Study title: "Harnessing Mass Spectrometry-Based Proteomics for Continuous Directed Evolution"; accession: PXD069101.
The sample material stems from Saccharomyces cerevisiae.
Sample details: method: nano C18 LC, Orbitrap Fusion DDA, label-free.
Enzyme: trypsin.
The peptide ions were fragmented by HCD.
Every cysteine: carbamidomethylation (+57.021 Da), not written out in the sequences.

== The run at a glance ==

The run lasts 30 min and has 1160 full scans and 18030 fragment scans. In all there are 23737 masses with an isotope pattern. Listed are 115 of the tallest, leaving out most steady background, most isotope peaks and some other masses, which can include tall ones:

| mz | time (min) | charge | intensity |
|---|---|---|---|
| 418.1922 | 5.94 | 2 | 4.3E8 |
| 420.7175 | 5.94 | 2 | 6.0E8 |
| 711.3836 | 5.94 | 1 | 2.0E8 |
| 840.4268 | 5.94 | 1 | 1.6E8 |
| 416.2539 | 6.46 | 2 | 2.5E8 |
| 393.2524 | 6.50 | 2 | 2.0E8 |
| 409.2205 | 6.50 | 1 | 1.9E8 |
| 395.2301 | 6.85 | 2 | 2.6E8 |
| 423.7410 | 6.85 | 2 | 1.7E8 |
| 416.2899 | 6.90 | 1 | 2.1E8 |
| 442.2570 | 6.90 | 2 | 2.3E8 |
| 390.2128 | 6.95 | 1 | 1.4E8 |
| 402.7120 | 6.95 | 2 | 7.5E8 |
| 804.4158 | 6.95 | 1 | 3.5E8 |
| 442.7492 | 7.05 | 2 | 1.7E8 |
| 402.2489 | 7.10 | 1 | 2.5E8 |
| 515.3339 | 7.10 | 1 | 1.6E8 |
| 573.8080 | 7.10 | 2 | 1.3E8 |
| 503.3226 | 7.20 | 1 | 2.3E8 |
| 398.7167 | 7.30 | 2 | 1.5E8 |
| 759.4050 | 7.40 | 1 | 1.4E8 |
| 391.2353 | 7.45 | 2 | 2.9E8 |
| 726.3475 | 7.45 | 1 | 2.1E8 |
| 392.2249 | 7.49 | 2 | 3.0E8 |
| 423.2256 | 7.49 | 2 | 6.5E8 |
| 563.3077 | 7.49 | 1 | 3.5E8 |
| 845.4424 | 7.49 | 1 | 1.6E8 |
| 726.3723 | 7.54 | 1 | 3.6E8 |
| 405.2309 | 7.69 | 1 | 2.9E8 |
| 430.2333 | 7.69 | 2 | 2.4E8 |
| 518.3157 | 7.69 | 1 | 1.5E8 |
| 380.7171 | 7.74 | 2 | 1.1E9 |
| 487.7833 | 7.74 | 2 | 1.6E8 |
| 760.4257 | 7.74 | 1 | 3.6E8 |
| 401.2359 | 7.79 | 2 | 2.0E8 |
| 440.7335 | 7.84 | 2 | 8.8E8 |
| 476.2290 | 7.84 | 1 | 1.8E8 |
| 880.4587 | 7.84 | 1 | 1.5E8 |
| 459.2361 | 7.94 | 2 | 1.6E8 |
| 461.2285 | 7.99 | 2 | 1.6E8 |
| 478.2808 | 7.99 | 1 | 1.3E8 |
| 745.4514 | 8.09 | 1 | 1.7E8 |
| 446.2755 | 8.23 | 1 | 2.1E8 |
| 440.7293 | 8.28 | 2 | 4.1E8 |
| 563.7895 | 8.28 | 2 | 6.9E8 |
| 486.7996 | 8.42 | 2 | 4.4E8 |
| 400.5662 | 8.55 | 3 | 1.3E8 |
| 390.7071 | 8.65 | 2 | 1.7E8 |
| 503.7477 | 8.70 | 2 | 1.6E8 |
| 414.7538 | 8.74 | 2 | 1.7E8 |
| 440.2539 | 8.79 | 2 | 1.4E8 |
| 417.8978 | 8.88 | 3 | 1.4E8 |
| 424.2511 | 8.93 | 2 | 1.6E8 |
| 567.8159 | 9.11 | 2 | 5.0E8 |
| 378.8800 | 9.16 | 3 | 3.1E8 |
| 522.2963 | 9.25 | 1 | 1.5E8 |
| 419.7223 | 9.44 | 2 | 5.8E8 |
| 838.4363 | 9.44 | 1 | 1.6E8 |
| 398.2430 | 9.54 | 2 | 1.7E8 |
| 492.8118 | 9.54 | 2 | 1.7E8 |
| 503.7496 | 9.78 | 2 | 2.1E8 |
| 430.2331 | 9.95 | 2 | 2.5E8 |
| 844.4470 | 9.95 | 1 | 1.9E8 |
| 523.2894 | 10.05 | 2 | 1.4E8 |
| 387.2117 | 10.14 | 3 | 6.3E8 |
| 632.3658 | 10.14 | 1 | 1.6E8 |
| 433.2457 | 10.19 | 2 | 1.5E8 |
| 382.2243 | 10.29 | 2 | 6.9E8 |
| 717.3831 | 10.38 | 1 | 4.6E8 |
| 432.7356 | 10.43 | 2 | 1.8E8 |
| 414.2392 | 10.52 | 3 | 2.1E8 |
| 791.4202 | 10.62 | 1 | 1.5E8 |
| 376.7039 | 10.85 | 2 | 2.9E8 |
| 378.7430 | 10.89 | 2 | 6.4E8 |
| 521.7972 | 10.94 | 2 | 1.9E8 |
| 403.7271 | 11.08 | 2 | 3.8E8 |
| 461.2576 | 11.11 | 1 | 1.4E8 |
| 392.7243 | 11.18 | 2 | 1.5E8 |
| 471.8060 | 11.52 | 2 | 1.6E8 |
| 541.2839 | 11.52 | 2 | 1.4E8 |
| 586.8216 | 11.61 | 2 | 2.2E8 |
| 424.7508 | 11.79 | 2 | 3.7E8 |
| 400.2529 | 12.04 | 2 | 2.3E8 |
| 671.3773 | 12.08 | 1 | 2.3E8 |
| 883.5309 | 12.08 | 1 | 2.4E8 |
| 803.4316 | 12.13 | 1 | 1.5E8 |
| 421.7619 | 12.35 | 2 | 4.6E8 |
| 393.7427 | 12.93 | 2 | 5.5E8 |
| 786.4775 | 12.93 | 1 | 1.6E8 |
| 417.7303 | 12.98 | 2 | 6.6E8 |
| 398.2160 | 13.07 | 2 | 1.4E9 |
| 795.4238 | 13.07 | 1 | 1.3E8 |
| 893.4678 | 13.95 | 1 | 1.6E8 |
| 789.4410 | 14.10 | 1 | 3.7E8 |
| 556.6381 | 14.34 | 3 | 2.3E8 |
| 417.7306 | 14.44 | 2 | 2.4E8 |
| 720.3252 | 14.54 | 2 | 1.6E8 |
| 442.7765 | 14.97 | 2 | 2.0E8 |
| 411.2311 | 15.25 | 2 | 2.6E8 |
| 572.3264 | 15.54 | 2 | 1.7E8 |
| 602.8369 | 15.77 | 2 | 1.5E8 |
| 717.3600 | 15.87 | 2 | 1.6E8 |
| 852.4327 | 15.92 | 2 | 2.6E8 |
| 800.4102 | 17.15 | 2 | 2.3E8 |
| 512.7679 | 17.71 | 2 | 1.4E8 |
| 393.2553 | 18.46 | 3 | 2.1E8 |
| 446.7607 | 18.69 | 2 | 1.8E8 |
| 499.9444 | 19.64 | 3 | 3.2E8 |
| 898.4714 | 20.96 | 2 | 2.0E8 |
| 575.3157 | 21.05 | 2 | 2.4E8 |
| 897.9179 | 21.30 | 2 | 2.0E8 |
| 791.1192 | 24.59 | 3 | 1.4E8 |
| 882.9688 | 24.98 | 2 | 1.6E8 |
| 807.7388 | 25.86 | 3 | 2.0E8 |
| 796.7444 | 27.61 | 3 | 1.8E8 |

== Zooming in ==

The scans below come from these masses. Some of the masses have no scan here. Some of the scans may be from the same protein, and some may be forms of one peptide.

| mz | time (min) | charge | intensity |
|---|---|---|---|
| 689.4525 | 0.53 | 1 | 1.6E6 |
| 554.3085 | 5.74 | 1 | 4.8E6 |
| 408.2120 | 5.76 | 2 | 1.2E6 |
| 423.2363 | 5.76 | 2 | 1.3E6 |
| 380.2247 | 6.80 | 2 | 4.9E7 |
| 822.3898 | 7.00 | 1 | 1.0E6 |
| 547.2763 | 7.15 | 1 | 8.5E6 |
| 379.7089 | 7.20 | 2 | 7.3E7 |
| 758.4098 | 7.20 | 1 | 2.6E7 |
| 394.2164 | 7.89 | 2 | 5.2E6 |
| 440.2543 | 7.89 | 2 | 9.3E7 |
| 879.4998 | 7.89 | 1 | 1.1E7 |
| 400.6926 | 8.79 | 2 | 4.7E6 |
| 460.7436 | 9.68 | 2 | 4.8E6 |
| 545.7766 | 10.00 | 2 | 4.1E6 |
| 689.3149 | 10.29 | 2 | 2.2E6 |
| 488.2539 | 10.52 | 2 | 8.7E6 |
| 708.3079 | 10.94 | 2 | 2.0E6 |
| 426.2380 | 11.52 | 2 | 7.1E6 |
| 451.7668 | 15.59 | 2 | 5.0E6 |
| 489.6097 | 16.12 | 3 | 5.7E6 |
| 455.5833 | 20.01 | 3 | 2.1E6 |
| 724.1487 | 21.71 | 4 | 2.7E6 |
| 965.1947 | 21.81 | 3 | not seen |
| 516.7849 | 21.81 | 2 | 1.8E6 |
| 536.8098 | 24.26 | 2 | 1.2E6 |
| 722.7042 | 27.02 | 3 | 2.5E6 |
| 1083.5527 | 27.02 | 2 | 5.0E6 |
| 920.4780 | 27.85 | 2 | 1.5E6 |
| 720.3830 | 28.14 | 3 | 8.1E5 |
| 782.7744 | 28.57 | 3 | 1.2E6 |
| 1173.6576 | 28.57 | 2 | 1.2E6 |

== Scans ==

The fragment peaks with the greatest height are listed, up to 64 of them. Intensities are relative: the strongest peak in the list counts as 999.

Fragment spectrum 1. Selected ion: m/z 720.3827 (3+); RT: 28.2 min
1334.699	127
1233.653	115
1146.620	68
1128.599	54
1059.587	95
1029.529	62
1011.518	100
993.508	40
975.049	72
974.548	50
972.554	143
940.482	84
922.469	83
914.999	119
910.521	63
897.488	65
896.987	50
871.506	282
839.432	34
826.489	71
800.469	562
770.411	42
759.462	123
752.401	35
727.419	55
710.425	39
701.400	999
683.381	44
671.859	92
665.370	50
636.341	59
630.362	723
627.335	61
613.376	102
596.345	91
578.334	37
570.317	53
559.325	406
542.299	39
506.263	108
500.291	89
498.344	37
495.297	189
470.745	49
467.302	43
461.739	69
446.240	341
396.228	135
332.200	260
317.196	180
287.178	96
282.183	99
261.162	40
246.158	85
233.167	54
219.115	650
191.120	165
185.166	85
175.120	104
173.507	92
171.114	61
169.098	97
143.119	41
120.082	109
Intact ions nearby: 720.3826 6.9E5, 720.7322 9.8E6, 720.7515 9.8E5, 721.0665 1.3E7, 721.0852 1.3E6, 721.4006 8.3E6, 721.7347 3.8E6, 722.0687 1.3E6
Candidates:
1. PAINVTSSSTAVAALEAARDSK, good
Protein: Fructose-bisphosphate aldolase (FBA1, P14540)
Matched peaks: b2 at 169.098 | b3 at 282.183 | b4 at 396.228 | a5 at 467.302 | b5 at 495.297 | b6-H2O at 578.334 | b6 at 596.345 | b7-H2O at 665.370 | b7 at 683.381 | b8-H2O at 752.401 | b8 at 770.411 | b9-H2O at 839.432 | b19-H2O^2 at 896.987 | b19-NH3^2 at 897.488 | b10-H2O at 940.482 | b11-H2O at 1011.518 | b11 at 1029.529 | b12 at 1128.599

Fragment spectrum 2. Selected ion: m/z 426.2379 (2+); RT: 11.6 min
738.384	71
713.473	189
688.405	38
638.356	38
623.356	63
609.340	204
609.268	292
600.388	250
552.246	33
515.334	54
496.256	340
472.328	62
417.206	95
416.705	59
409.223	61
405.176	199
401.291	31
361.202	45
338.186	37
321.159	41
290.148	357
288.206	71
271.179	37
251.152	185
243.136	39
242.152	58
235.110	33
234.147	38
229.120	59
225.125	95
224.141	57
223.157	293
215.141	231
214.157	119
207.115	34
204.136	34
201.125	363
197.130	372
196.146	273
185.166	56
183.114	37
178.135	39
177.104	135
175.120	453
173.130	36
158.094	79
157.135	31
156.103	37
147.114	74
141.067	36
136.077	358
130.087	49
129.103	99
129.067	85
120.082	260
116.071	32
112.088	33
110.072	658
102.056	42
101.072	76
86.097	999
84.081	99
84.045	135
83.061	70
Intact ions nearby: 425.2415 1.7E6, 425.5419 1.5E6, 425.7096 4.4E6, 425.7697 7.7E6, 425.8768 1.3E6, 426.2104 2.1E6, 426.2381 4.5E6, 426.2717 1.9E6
Candidates:
1. EIISAYR, fair
2. IDATYIR, speculative
Different peptides fit this precursor.
Matched peaks under the best match: imm. E-H2O at 84.045 | imm. L/I at 86.097 | a1 at 102.056 | imm. R-NH3 at 112.088 | imm. Y at 136.077 | y1-NH3 at 158.094 | y1 at 175.120 | a2 at 215.141 | b2-H2O at 225.125 | b2 at 243.136 | y2-NH3 at 321.159 | y2 at 338.186 | y3 at 409.223 | y4 at 496.256 | y5 at 609.340

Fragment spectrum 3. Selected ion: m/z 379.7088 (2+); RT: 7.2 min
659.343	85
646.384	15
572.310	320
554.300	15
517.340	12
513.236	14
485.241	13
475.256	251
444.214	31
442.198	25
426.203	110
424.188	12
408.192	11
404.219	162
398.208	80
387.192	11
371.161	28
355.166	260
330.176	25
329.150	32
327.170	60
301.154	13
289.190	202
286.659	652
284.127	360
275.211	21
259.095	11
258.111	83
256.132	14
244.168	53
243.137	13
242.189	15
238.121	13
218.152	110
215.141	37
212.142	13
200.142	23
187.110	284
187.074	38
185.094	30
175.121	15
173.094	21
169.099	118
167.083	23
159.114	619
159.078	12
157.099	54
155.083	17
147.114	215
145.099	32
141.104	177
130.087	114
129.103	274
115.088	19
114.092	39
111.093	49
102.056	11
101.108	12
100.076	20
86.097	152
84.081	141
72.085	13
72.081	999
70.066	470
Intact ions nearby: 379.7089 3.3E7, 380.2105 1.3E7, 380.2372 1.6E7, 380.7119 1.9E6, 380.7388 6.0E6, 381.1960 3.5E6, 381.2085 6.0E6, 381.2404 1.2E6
Candidates:
1. VSPADAAK, firm
Protein: Small ribosomal subunit protein eS26A (RPS26A, P39938)
Matched peaks: imm. P at 70.066 | imm. V at 72.081 | imm. K-NH3 at 84.081 | imm. K at 101.108 | y1-H2O at 129.103 | y1-NH3 at 130.087 | y1 at 147.114 | internal SP-CO at 157.099 | internal AD-CO at 159.078 | a2 at 159.114 | internal SP-H2O at 167.083 | b2-H2O at 169.099 | internal SP at 185.094 | internal AD at 187.074 | b2 at 187.110 | y2-H2O at 200.142 | y2 at 218.152 | internal SPA-H2O at 238.121 | internal SPA at 256.132 | internal ADA at 258.111 | internal PAD at 284.127 | y6^2 at 286.659 | y3 at 289.190 | internal ADAA at 329.150 | y7^2 at 330.176 | internal PADA at 355.166 | internal SPAD at 371.161 | y4-NH3 at 387.192 | y4 at 404.219 | internal PADAA at 426.203 | y5 at 475.256 | y6-H2O at 554.300 | y6 at 572.310 | y7 at 659.343

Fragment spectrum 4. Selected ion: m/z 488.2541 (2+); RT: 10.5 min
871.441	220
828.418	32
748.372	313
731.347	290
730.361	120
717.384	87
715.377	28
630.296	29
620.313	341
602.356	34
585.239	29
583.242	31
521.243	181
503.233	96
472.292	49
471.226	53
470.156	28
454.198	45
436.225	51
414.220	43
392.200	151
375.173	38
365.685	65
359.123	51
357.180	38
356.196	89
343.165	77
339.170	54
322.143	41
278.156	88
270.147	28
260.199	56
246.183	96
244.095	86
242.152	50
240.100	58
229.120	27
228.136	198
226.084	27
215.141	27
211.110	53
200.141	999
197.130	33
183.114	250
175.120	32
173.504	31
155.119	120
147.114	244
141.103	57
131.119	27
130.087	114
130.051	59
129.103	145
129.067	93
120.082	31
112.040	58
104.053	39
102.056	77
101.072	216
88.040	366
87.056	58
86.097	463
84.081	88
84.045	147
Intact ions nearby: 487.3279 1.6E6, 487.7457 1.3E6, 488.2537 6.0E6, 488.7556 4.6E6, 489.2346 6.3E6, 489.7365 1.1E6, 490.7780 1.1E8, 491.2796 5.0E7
Candidates:
1. NLQVENMK, firm
Protein: Proteasome subunit beta type-7 (PRE4, P30657)
Matched peaks: imm. E-H2O at 84.045 | imm. K-NH3 at 84.081 | imm. L/I at 86.097 | a1 at 87.056 | imm. Q at 101.072 | imm. E at 102.056 | imm. M at 104.053 | y1-H2O at 129.103 | y1-NH3 at 130.087 | y1 at 147.114 | a2 at 200.141 | b2-NH3 at 211.110 | internal EN-H2O at 226.084 | b2 at 228.136 | internal VE at 229.120 | internal LQ at 242.152 | internal EN at 244.095 | y2 at 278.156 | b3-NH3 at 339.170 | internal VEN at 343.165 | b3 at 356.196 | internal QVE at 357.180 | y6-H2O^2 at 365.685 | y3-NH3 at 375.173 | y3 at 392.200 | internal QVEN at 471.226 | y4-H2O at 503.233 | y4 at 521.243 | y5 at 620.313 | y6-H2O at 730.361 | y6-NH3 at 731.347 | y6 at 748.372

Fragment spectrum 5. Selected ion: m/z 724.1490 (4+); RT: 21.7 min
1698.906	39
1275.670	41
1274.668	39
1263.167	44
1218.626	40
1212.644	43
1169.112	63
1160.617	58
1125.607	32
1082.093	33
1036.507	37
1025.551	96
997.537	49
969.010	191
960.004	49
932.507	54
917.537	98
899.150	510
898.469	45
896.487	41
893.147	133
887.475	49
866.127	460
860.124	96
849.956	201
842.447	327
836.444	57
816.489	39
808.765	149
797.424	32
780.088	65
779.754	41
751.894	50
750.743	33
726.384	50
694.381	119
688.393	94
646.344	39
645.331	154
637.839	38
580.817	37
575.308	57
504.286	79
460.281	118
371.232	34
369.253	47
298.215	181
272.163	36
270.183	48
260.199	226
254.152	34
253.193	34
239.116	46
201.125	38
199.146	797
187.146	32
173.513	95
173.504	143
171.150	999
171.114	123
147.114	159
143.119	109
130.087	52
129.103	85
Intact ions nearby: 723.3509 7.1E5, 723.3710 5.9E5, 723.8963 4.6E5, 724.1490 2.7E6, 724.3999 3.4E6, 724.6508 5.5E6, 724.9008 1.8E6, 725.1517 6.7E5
Candidates:
1. VVVATSSSLLHTPVDLNNETKLDAEIK, firm
Protein: 5-methyltetrahydropteroyltriglutamate--homocysteine methyltransferase (MET6, P05694)
Matched peaks: y1-H2O at 129.103 | y1-NH3 at 130.087 | internal VA-CO at 143.119 | y1 at 147.114 | internal VA at 171.114 | a2 at 171.150 | b2 at 199.146 | internal SL at 201.125 | internal HT at 239.116 | internal VAT-H2O at 254.152 | y2 at 260.199 | internal VVA at 270.183 | internal VAT at 272.163 | b3 at 298.215 | b4 at 369.253 | y3-H2O at 371.232 | y4 at 460.281 | y5 at 575.308 | y10^2 at 580.817 | y11^2 at 637.839 | y17^3 at 646.344 | y6 at 688.393 | y12^2 at 694.381 | y20^3 at 750.743 | y13^2 at 751.894 | y21^3 at 779.754 | y21^3 13C at 780.088 | y22^3 at 808.765 | y7 at 816.489 | y23^3 at 842.447 | y15^2 at 849.956 | y24^3 at 866.127 | y25^3 at 899.150 | y8 at 917.537 | y17-H2O^2 at 960.004 | y17^2 at 969.010 | y18^2 at 1025.551 | y19^2 at 1082.093 | y20^2 at 1125.607 | y10 at 1160.617 | y22^2 at 1212.644 | y23^2 at 1263.167 | y11 at 1274.668 | y11 13C at 1275.670 | y15 at 1698.906

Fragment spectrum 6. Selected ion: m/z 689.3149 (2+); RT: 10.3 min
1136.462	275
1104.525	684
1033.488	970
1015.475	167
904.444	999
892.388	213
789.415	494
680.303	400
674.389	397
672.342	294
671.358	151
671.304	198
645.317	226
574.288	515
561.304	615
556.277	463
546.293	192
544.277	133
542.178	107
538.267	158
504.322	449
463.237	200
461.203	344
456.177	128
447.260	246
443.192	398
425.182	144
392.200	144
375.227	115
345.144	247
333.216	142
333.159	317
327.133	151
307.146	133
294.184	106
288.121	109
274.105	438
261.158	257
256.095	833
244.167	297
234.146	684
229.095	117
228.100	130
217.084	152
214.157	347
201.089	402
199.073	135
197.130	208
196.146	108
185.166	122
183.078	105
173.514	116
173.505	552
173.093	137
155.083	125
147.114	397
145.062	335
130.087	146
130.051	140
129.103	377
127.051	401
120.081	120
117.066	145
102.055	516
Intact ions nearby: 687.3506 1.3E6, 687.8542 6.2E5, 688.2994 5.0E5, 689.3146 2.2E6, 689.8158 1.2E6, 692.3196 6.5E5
Candidates:
1. GSEAEDDINNVSK, firm
Protein: Chitin biosynthesis protein CHS5 (CHS5, Q12114)
Matched peaks: imm. E at 102.055 | a2 at 117.066 | b2-H2O at 127.051 | y1-H2O at 129.103 | y1-NH3 at 130.087 | b2 at 145.062 | y1 at 147.114 | internal EA-CO at 173.093 | internal EA-H2O at 183.078 | internal SE-H2O at 199.073 | internal EA at 201.089 | internal SE at 217.084 | internal NN at 229.095 | y2 at 234.146 | b3-H2O at 256.095 | b3 at 274.105 | internal SEA at 288.121 | b4-H2O at 327.133 | y3 at 333.216 | b4 at 345.144 | y4 at 447.260 | b5-H2O at 456.177 | y5-NH3 at 544.277 | y5 at 561.304 | y6 at 674.389 | prec-H2O^2 at 680.303 | y7 at 789.415 | y8 at 904.444 | y9-H2O at 1015.475 | y9 at 1033.488 | y10 at 1104.525

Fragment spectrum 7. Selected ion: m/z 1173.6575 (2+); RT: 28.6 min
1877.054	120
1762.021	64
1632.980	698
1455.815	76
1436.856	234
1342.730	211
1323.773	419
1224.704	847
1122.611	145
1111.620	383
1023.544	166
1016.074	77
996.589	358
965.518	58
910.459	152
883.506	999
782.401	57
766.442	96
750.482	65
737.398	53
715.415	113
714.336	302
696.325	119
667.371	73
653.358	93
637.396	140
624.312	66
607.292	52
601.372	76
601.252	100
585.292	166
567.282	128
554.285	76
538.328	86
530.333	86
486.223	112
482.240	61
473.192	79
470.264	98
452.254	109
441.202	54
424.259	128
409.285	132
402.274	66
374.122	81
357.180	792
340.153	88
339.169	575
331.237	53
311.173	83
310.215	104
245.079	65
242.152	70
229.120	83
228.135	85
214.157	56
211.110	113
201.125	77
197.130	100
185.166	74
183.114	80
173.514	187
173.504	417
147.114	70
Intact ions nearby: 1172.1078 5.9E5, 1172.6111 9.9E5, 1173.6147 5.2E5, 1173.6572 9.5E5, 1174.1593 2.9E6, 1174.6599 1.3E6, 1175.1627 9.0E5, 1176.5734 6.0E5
Candidates:
1. EVQIDEPVLVLDLPANAQAAIK, firm
Protein: 5-methyltetrahydropteroyltriglutamate--homocysteine methyltransferase (MET6, P05694)
Matched peaks: y1 at 147.114 | internal PV at 197.130 | a2 at 201.125 | b2-H2O at 211.110 | internal QI-CO at 214.157 | internal VQ at 228.135 | b2 at 229.120 | internal QI at 242.152 | internal DE at 245.079 | internal PVL at 310.215 | y3 at 331.237 | b3-H2O at 339.169 | b3-NH3 at 340.153 | b3 at 357.180 | y4 at 402.274 | internal PVLV at 409.285 | internal DEPV at 441.202 | b4-H2O at 452.254 | b4 at 470.264 | internal PANAQ at 482.240 | internal QIDE at 486.223 | y5 at 530.333 | b5-H2O at 567.282 | b5 at 585.292 | y6 at 601.372 | internal PVLVLD at 637.396 | b6-H2O at 696.325 | b6 at 714.336 | y7 at 715.415 | y9 at 883.506 | b8 at 910.459 | y10 at 996.589 | b9 at 1023.544 | y11 at 1111.620 | b10 at 1122.611 | y12 at 1224.704 | y13 at 1323.773 | y14 at 1436.856 | y16 at 1632.980 | y17 at 1762.021 | y18 at 1877.054

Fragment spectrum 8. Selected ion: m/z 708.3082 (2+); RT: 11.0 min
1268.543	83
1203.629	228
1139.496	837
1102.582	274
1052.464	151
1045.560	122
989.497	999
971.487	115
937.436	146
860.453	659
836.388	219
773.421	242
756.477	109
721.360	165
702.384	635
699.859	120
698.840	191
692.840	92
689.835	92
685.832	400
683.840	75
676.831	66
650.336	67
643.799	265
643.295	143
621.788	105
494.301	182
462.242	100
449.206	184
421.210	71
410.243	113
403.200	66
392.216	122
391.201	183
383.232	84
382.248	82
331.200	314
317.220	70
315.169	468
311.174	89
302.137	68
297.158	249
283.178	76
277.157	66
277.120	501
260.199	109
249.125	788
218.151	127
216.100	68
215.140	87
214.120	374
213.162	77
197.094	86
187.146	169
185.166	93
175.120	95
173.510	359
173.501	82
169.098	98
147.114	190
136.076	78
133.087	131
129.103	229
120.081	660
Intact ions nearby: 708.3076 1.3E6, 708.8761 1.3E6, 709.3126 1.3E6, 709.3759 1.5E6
Candidates:
1. FESDTDTECIAK, firm
Protein: Glutamine--fructose-6-phosphate aminotransferase [isomerizing] (GFA1, P14742)
Matched peaks: imm. F at 120.081 | y1-H2O at 129.103 | y1 at 147.114 | y2 at 218.151 | a2 at 249.125 | b2 at 277.120 | y6 at 721.360 | y7 at 836.388 | y8 at 937.436 | y9 at 1052.464 | y10 at 1139.496 | y11 at 1268.543

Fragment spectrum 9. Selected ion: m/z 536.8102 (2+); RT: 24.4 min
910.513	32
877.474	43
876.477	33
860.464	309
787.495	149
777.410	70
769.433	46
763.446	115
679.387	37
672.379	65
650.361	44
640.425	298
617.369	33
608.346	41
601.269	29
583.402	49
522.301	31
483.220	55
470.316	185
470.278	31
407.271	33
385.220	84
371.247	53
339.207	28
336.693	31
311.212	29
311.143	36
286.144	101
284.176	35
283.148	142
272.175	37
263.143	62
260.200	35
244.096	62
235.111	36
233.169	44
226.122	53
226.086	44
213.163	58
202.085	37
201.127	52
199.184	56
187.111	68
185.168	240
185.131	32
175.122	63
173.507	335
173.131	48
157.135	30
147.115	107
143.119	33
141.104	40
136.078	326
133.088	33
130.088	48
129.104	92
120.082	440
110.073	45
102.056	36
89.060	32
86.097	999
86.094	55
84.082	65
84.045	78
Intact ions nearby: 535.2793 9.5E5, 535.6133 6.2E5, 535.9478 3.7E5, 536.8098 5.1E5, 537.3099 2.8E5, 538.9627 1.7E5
Candidates:
1. VIGWLDELK, good
Protein: tRNA wybutosine-synthesizing protein 3 (TYW3, P53177)
Matched peaks: imm. E-H2O at 84.045 | imm. K-NH3 at 84.082 | imm. L/I at 86.097 | imm. E at 102.056 | y1-H2O at 129.104 | y1-NH3 at 130.088 | y1 at 147.115 | a2 at 185.168 | b2 at 213.163 | y2 at 260.200 | internal IGWL at 470.278 | y7 at 860.464

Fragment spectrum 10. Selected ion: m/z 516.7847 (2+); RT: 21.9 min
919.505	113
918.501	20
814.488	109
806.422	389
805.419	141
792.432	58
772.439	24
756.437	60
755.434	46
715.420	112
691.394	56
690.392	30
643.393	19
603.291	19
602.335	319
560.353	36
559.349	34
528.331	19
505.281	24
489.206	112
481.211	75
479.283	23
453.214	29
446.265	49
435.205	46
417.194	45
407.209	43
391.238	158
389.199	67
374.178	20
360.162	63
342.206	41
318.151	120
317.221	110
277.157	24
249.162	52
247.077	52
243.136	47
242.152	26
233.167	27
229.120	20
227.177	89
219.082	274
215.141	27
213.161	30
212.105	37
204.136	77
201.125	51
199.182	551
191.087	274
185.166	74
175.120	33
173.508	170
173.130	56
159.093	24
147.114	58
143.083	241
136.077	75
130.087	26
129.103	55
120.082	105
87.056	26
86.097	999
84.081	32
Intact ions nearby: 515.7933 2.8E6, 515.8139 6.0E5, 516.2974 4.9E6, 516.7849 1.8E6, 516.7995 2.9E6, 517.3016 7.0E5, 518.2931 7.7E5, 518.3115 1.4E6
Candidates:
1. SMVIPNPFK, firm
Protein: Chitin biosynthesis protein CHS5 (CHS5, Q12114)
Matched peaks: imm. K-NH3 at 84.081 | imm. L/I at 86.097 | imm. N at 87.056 | imm. F at 120.082 | y1-H2O at 129.103 | y1-NH3 at 130.087 | y1 at 147.114 | internal VI-CO at 185.166 | a2 at 191.087 | internal PN at 212.105 | internal VI at 213.161 | b2 at 219.082 | y2-NH3 at 277.157 | b3 at 318.151 | y3 at 391.238 | y4 at 505.281 | y5 at 602.335 | y6 at 715.420 | y7 at 814.488

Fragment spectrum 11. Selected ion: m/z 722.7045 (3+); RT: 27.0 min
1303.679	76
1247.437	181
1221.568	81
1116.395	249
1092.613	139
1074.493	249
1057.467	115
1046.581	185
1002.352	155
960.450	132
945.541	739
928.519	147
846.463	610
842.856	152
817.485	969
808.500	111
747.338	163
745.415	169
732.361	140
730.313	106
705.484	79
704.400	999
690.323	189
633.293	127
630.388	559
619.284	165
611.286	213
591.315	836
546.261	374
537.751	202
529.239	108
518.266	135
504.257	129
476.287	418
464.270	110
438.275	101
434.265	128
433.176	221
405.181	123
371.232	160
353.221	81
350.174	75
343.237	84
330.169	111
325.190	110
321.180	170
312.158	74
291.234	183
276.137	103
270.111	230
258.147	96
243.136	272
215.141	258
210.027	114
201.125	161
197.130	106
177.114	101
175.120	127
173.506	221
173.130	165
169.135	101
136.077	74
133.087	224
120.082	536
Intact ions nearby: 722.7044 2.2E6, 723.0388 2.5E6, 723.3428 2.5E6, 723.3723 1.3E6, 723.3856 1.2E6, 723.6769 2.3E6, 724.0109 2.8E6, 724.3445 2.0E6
Candidates:
1. PGDYLSNVNNFQLIDSTLR, firm
Protein: Homocitrate synthase, cytosolic isozyme (LYS20, P48570)
Matched peaks: imm. F at 120.082 | imm. Y at 136.077 | internal LS-CO at 173.130 | y1 at 175.120 | internal TL-H2O at 197.130 | internal LS at 201.125 | internal TL at 215.141 | b3 at 270.111 | internal FQ at 276.137 | a4 at 405.181 | b4 at 433.176 | y8-H2O^2 at 464.270 | y4 at 476.287 | a5 at 518.266 | b5 at 546.261 | y5 at 591.315 | b6 at 633.293 | y6 at 704.400 | b7-NH3 at 730.313 | b7 at 747.338 | y7 at 817.485 | y8-NH3 at 928.519 | y8 at 945.541 | b9 at 960.450 | b10-NH3 at 1057.467 | b10 at 1074.493 | y9 at 1092.613 | b11 at 1221.568 | y11-NH3 at 1303.679

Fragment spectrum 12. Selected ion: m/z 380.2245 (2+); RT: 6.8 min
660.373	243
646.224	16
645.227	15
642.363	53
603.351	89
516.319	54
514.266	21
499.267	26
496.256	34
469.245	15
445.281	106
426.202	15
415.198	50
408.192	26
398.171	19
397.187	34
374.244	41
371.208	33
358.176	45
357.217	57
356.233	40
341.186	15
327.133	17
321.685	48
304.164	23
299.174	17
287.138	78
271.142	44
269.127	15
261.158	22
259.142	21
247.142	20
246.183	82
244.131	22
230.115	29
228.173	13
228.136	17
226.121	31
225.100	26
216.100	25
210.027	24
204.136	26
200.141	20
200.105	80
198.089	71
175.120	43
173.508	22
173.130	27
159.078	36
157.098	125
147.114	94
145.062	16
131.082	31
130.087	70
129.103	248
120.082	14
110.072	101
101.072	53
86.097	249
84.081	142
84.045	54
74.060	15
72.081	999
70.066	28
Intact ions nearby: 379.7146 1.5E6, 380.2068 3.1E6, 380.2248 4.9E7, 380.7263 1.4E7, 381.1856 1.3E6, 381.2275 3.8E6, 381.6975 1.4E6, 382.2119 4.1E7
Candidates:
1. VGSAAQVK, firm
Protein: ATP synthase subunit alpha, mitochondrial (ATP1, P07251)
Matched peaks: imm. V at 72.081 | imm. Q-NH3 at 84.045 | imm. K-NH3 at 84.081 | imm. Q at 101.072 | a2 at 129.103 | y1-NH3 at 130.087 | internal SA-CO at 131.082 | internal GS at 145.062 | y1 at 147.114 | b2 at 157.098 | internal SA at 159.078 | internal GSA-H2O at 198.089 | internal AQ at 200.105 | internal QV-CO at 200.141 | internal GSA at 216.100 | b3-H2O at 226.121 | internal QV at 228.136 | y2-H2O at 228.173 | internal SAA at 230.115 | b3 at 244.131 | y2 at 246.183 | internal AAQ at 271.142 | internal GSAA at 287.138 | internal AQV at 299.174 | y7-H2O^2 at 321.685 | y3-H2O at 356.233 | y3-NH3 at 357.217 | internal SAAQ at 358.176 | y3 at 374.244 | y4 at 445.281 | b6-H2O at 496.256 | b6 at 514.266 | y5 at 516.319 | y6 at 603.351 | y7-H2O at 642.363 | y7 at 660.373

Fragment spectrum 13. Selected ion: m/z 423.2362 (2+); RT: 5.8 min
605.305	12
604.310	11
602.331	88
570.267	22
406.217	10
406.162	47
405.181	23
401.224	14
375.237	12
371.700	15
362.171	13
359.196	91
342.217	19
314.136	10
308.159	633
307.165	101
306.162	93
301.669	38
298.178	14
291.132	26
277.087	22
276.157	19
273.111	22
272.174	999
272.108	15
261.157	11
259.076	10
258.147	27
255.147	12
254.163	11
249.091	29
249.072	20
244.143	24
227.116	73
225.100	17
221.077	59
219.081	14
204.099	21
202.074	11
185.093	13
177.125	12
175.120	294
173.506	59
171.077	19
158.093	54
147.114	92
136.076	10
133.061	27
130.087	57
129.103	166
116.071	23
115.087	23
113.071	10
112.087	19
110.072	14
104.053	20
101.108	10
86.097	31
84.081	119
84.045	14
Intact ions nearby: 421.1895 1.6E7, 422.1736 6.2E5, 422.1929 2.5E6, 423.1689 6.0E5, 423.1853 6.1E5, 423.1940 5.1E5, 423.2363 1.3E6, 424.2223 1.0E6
Candidates:
1. SRPTQTR, tentative
Protein: Mitochondrial intermembrane space cysteine motif-containing protein MIX17 (MIX17, Q03667), if the peptide is right
Matched peaks: imm. Q-NH3 at 84.045 | imm. R-NH3 at 112.087 | y1-NH3 at 158.093 | y1 at 175.120 | b2-NH3 at 227.116 | b2 at 244.143 | y5^2 at 301.669 | y5 at 602.331

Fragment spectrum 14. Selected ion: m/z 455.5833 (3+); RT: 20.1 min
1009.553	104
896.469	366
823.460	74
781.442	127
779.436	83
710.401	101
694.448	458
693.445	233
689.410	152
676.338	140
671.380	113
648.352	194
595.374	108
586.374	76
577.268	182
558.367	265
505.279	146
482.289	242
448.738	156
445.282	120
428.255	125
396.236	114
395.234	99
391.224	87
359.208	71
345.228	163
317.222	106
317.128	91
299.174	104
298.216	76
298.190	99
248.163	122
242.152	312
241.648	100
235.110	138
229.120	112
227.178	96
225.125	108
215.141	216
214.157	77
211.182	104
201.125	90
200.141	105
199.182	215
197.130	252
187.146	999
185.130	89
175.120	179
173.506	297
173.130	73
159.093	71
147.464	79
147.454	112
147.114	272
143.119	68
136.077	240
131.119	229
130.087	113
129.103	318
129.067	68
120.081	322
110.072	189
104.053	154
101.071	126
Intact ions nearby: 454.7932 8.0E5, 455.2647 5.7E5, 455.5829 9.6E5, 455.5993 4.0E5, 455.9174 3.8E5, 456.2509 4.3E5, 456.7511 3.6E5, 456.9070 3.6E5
Candidates:
1. GDKFEVMLQGIK, firm
Protein: Gamma-glutamyl phosphate reductase (PRO2, P54885)
Matched peaks: imm. Q at 101.071 | imm. M at 104.053 | imm. F at 120.081 | y1-H2O at 129.103 | y1-NH3 at 130.087 | y1 at 147.114 | y3 at 317.222 | y4-NH3 at 428.255 | y4 at 445.282 | y5 at 558.367 | b5 at 577.268 | b6 at 676.338 | y6 at 689.410

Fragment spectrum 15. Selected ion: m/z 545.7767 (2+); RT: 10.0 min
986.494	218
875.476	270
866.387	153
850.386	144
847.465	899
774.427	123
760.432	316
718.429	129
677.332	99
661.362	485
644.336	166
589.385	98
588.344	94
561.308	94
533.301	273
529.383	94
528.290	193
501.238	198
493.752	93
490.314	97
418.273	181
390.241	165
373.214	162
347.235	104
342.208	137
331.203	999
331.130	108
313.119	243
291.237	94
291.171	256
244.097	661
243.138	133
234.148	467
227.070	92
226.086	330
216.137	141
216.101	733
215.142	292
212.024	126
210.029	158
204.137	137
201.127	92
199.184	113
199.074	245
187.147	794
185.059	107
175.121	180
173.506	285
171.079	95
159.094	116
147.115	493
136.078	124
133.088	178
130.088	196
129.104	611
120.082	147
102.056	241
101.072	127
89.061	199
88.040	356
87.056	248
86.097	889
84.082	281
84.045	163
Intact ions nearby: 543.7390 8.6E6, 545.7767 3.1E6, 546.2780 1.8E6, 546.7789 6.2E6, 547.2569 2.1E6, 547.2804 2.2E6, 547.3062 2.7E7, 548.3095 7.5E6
Candidates:
1. NESVQDAISK, firm
Protein: Serine/arginine (SR)-type shuttling mRNA binding protein GBP2 (GBP2, P25555)
Matched peaks: imm. E-H2O at 84.045 | imm. K-NH3 at 84.082 | imm. L/I at 86.097 | a1 at 87.056 | imm. D at 88.040 | imm. Q at 101.072 | imm. E at 102.056 | y1-H2O at 129.104 | y1-NH3 at 130.088 | y1 at 147.115 | internal IS at 201.127 | a2 at 216.101 | y2-H2O at 216.137 | b2-H2O at 226.086 | b2-NH3 at 227.070 | y2 at 234.148 | b2 at 244.097 | b3-H2O at 313.119 | b3 at 331.130 | y3 at 347.235 | y4 at 418.273 | y5 at 533.301 | y6-NH3 at 644.336 | y6 at 661.362 | y7 at 760.432 | y8 at 847.465

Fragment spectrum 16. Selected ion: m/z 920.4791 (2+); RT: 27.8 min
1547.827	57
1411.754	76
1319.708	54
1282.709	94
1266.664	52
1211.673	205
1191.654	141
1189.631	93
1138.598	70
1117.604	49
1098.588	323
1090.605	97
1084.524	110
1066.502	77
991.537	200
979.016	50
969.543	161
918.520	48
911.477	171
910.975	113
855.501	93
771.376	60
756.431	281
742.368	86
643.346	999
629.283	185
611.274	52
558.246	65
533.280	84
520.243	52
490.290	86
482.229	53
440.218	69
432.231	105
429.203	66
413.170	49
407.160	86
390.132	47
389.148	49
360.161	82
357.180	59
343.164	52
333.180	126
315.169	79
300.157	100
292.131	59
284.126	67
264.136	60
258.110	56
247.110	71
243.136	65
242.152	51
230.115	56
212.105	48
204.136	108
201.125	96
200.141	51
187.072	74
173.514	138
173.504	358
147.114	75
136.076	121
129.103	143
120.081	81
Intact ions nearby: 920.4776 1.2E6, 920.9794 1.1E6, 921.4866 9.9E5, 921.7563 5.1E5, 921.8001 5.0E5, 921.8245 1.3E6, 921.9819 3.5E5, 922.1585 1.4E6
Candidates:
1. GEIEEAIENVLPNVEGK, firm
Protein: Coatomer subunit beta' (SEC27, P41811)
Matched peaks: y1-H2O at 129.103 | y1 at 147.114 | b2 at 187.072 | y2 at 204.136 | internal PN at 212.105 | internal EI at 243.136 | b3 at 300.157 | y3-H2O at 315.169 | y3 at 333.180 | internal ENV at 343.164 | internal IEN at 357.180 | b4 at 429.203 | internal PNVE at 440.218 | b5 at 558.246 | b6-H2O at 611.274 | b6 at 629.283 | y6 at 643.346 | b7 at 742.368 | y7 at 756.431 | y8 at 855.501 | prec-H2O^2 at 911.477 | y9 at 969.543 | b10 at 1084.524 | y10 at 1098.588 | y11 at 1211.673 | y12 at 1282.709 | y13 at 1411.754

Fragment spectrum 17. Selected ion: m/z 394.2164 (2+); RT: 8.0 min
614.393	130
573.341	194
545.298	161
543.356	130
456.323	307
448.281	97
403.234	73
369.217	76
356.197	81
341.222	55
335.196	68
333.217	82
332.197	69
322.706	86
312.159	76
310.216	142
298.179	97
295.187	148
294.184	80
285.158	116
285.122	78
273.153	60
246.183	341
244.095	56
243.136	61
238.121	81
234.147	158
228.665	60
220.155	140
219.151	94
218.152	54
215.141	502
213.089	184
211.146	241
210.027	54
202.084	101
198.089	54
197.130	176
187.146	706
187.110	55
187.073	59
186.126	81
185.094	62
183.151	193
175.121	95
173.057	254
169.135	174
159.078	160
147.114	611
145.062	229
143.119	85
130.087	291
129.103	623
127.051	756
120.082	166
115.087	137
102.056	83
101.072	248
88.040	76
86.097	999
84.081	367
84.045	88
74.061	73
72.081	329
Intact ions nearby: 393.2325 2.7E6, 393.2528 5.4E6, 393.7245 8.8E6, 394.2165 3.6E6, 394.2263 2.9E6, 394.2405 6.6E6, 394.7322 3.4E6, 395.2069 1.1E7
Candidates:
1. LEPDVSK, fair
Protein: Copper chaperone ATX1 (ATX1, P38636), if the peptide is right
Matched peaks: imm. V at 72.081 | imm. E-H2O at 84.045 | imm. K-NH3 at 84.081 | imm. L/I at 86.097 | imm. D at 88.040 | imm. E at 102.056 | y1-H2O at 129.103 | y1-NH3 at 130.087 | y1 at 147.114 | a2 at 215.141 | y2 at 234.147 | b2 at 243.136 | y5^2 at 273.153 | internal PDV at 312.159 | y3 at 333.217 | y5 at 545.298

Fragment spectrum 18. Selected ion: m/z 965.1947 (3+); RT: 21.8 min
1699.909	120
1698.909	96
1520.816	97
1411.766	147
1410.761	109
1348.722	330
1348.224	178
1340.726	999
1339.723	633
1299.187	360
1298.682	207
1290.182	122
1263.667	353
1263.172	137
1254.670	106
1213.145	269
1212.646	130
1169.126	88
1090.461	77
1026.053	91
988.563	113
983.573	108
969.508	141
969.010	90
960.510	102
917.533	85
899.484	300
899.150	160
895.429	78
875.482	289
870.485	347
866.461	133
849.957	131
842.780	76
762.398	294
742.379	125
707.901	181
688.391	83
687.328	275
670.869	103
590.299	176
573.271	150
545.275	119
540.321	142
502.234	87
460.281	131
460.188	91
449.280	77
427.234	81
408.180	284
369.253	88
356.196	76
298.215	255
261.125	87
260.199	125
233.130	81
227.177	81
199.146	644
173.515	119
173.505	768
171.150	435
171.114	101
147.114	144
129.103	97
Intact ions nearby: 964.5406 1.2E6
The same neutral mass as scan 5, in a different charge state and at about the same time. The peaks in common include that scan's y6, y8, y15, y15^2, y17^2, y22^2, y23^2 and y25^3.
Candidates:
1. VVVATSSSLLHTPVDLNNETKLDAEIK, good
Protein: 5-methyltetrahydropteroyltriglutamate--homocysteine methyltransferase (MET6, P05694)
Matched peaks: y1-H2O at 129.103 | y1 at 147.114 | a2 at 171.150 | b2 at 199.146 | y2 at 260.199 | b3 at 298.215 | b4 at 369.253 | y4 at 460.281 | y6 at 688.391 | y15^2 at 849.957 | y25^3 at 899.150 | y25^3 13C at 899.484 | y8 at 917.533 | y17^2 at 969.010 | y17^2 13C at 969.508 | y21^2 at 1169.126 | y22^2 at 1212.646 | y22^2 13C at 1213.145 | y23^2 at 1263.172 | y23^2 13C at 1263.667 | y24-NH3^2 at 1290.182 | y24^2 at 1298.682 | y24^2 13C at 1299.187 | y25^2 at 1348.224 | y25^2 13C at 1348.722 | y15 at 1698.909 | y15 13C at 1699.909

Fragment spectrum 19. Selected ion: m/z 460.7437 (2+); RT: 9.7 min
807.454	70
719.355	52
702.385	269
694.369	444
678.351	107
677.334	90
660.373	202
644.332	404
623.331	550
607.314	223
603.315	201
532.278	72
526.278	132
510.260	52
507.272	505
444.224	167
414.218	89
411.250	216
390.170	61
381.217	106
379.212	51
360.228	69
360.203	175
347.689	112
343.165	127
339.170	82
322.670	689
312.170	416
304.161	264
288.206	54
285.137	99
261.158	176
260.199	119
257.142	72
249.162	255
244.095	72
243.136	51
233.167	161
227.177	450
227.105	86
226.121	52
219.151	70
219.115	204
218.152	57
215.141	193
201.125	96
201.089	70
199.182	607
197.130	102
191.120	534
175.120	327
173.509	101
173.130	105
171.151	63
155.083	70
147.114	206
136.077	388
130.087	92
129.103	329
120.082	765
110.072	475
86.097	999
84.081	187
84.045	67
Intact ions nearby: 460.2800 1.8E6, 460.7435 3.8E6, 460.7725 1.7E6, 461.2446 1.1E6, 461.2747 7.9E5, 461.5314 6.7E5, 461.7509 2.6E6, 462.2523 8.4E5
Candidates:
1. YIHFANR, good
Protein: Homocitrate synthase, cytosolic isozyme (LYS20, P48570) (or a close relative)
Matched peaks: imm. L/I at 86.097 | imm. H at 110.072 | imm. F at 120.082 | imm. Y at 136.077 | y1 at 175.120 | a2 at 249.162 | y5^2 at 322.670 | y3 at 360.203 | y6^2 at 379.212 | b3 at 414.218 | y4 at 507.272 | y5 at 644.332

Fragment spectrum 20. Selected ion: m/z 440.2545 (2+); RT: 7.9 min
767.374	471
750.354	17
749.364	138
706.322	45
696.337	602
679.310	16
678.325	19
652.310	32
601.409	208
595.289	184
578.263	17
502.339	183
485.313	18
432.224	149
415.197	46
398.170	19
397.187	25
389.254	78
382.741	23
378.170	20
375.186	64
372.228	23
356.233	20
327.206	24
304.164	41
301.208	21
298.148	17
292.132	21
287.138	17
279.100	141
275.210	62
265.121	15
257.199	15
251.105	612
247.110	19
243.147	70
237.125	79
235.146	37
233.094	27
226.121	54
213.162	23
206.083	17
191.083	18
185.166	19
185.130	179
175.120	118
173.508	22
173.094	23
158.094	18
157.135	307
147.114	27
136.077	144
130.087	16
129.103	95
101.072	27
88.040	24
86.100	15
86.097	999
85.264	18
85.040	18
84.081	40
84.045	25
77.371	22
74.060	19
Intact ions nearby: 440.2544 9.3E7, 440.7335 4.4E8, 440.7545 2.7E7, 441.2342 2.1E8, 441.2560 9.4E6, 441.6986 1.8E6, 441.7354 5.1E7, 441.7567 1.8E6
Candidates:
1. DYVLNKK, firm
Protein: Fructose-bisphosphate aldolase (FBA1, P14540)
Matched peaks: imm. K-NH3 at 84.081 | imm. L/I at 86.097 | a1 at 88.040 | y1-H2O at 129.103 | y1-NH3 at 130.087 | imm. Y at 136.077 | y1 at 147.114 | internal VL-CO at 185.166 | internal VL at 213.162 | internal NK at 243.147 | a2 at 251.105 | y2-H2O at 257.199 | y2 at 275.210 | b2 at 279.100 | y5^2 at 301.208 | internal VLN at 327.206 | internal LNK at 356.233 | y3-NH3 at 372.228 | b3 at 378.170 | y6^2 at 382.741 | y3 at 389.254 | y4-NH3 at 485.313 | y4 at 502.339 | y5 at 601.409
Looks chimeric with: IATYQER (2+), giving y1 at 175.120 | b2 at 185.130 | y2 at 304.164 | y3 at 432.224 | y4 at 595.289 | y5 at 696.337 | y6 at 767.374

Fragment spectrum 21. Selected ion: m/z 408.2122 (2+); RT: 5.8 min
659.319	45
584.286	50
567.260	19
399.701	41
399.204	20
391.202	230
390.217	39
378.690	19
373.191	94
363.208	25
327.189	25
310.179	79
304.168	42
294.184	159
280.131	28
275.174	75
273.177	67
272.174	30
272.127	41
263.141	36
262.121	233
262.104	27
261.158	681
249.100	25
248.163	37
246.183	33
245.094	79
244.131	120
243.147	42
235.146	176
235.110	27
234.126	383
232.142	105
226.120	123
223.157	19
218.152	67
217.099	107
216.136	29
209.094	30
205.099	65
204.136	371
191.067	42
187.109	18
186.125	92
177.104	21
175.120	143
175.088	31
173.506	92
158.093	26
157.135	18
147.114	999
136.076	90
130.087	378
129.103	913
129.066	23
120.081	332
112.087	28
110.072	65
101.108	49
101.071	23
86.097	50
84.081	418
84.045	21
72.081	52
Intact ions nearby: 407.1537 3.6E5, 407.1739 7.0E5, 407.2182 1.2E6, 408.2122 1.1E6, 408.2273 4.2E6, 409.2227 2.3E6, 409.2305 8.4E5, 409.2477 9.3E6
Candidates:
1. RPSQDGR, good
Protein: m7GpppX diphosphatase (DCS1, Q06151)
Matched peaks: imm. Q-NH3 at 84.045 | imm. Q at 101.071 | imm. R-NH3 at 112.087 | y1-NH3 at 158.093 | y1 at 175.120 | b4-H2O^2 at 226.120 | y2 at 232.142 | prec-H2O^2 at 399.204 | prec-NH3^2 at 399.701 | b5-NH3 at 567.260 | b5 at 584.286 | y6 at 659.319

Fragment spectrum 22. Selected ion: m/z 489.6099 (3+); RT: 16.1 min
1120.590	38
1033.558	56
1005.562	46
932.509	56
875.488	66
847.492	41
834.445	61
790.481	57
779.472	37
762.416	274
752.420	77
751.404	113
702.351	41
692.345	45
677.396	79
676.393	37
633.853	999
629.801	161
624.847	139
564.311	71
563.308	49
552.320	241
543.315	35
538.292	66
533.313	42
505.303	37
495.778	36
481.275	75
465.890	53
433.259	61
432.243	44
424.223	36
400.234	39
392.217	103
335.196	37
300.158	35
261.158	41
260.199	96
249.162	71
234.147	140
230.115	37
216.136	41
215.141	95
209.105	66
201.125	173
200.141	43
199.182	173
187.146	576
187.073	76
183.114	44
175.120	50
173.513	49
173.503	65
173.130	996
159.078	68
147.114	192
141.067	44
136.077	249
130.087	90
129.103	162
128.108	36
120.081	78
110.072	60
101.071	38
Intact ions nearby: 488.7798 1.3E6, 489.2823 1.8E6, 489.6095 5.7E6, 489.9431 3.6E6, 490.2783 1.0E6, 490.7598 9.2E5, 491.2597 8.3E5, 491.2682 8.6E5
Candidates:
1. SLYIRPTMIGTSK, firm
Protein: Branched-chain-amino-acid aminotransferase, mitochondrial (BAT1, P38891)
Matched peaks: y1-H2O at 129.103 | y1-NH3 at 130.087 | imm. Y at 136.077 | internal GT-H2O at 141.067 | y1 at 147.114 | internal GT at 159.078 | a2 at 173.130 | b2-H2O at 183.114 | b2 at 201.125 | y2-H2O at 216.136 | y2 at 234.147 | y3 at 335.196 | y4 at 392.217 | internal YIR at 433.259 | y9^2 at 495.778 | y5 at 505.303 | y10-H2O^2 at 543.315 | y10^2 at 552.320 | y11-H2O^2 at 624.847 | y11^2 at 633.853 | y8 at 834.445

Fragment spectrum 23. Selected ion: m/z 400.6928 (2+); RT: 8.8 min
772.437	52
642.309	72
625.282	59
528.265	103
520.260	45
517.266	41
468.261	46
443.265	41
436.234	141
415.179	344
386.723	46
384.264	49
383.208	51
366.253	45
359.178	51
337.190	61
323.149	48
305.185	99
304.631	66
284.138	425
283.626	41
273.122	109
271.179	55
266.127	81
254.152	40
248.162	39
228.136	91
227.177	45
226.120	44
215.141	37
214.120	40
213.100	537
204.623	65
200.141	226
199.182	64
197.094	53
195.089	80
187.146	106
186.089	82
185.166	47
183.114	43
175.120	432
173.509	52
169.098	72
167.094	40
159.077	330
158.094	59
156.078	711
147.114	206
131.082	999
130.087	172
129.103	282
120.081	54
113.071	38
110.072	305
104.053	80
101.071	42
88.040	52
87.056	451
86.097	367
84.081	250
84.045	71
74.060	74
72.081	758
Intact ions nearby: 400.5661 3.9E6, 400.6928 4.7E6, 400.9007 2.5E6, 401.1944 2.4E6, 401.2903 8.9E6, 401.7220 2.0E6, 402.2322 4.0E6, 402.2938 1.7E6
Candidates:
1. SANLMAGH, firm
Protein: Alcohol dehydrogenase 1 (ADH1, P00330)
Matched peaks: imm. L/I at 86.097 | imm. N at 87.056 | imm. M at 104.053 | imm. H at 110.072 | a2 at 131.082 | y1 at 156.078 | internal AN-CO at 158.094 | b2 at 159.077 | internal AN at 186.089 | y2-H2O at 195.089 | internal NL-CO at 200.141 | y2 at 213.100 | internal NL at 228.136 | y3-H2O at 266.127 | b3 at 273.122 | y3 at 284.138 | internal NLM at 359.178 | y4 at 415.179 | y5 at 528.265 | y6-NH3 at 625.282 | y6 at 642.309

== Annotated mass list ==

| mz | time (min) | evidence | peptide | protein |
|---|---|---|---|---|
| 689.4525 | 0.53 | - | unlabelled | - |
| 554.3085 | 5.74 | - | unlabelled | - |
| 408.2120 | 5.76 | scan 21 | RPSQDGR | DCS1 |
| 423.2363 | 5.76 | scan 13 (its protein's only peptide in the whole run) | SRPTQTR (only a guess) | MIX17, if the peptide is right (rests on one peptide) |
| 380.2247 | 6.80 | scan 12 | VGSAAQVK | ATP1 |
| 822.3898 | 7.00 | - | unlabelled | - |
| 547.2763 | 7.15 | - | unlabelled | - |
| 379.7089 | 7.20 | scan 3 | VSPADAAK | RPS26A |
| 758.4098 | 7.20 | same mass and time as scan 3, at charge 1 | VSPADAAK | RPS26A |
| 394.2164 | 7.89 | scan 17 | LEPDVSK (uncertain) | ATX1, if the peptide is right |
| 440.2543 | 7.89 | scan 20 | DYVLNKK | FBA1 |
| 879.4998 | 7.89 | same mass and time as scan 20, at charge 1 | DYVLNKK | FBA1 |
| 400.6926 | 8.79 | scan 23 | SANLMAGH | ADH1 |
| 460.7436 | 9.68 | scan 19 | YIHFANR | LYS20 (or a close relative) |
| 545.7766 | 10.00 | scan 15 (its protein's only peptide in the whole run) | NESVQDAISK | GBP2 (rests on one peptide) |
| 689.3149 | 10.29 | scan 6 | GSEAEDDINNVSK | CHS5 |
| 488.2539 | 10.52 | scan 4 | NLQVENMK | PRE4 |
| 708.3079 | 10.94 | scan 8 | FESDTDTECIAK | GFA1 |
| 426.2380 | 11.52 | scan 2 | EIISAYR (uncertain) | - |
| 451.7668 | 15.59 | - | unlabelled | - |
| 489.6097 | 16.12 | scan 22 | SLYIRPTMIGTSK | BAT1 |
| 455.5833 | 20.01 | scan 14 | GDKFEVMLQGIK | PRO2 |
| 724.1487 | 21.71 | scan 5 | VVVATSSSLLHTPVDLNNETKLDAEIK | MET6 |
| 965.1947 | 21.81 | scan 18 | VVVATSSSLLHTPVDLNNETKLDAEIK | MET6 |
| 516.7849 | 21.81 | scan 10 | SMVIPNPFK | CHS5 |
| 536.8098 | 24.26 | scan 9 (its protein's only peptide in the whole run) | VIGWLDELK | TYW3 (rests on one peptide) |
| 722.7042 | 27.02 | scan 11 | PGDYLSNVNNFQLIDSTLR | LYS20 |
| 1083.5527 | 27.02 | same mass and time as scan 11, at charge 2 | PGDYLSNVNNFQLIDSTLR | LYS20 |
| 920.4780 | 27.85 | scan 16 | GEIEEAIENVLPNVEGK | SEC27 |
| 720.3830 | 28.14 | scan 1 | PAINVTSSSTAVAALEAARDSK | FBA1 |
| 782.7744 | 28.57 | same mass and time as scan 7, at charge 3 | EVQIDEPVLVLDLPANAQAAIK | MET6 |
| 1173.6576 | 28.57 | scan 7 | EVQIDEPVLVLDLPANAQAAIK | MET6 |

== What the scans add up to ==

- Scans 1 and 20: 2 peptides of Fructose-bisphosphate aldolase (FBA1, P14540). These scans cover residues 34-55 and 302-308 of its 359 residues.
- Scans 5, 7 and 18: 2 peptides of 5-methyltetrahydropteroyltriglutamate--homocysteine methyltransferase (MET6, P05694). These scans cover residues 211-232 and 329-355 of its 767 residues.
- Scans 6 and 10: 2 peptides of Chitin biosynthesis protein CHS5 (CHS5, Q12114). These scans cover residues 120-128 and 589-601 of its 671 residues.
- Scans 11 and 19: 2 peptides of Homocitrate synthase, cytosolic isozyme (LYS20, P48570). These scans cover residues 13-31 and 333-339 of its 428 residues. 1 of the peptides could also come from a close relative.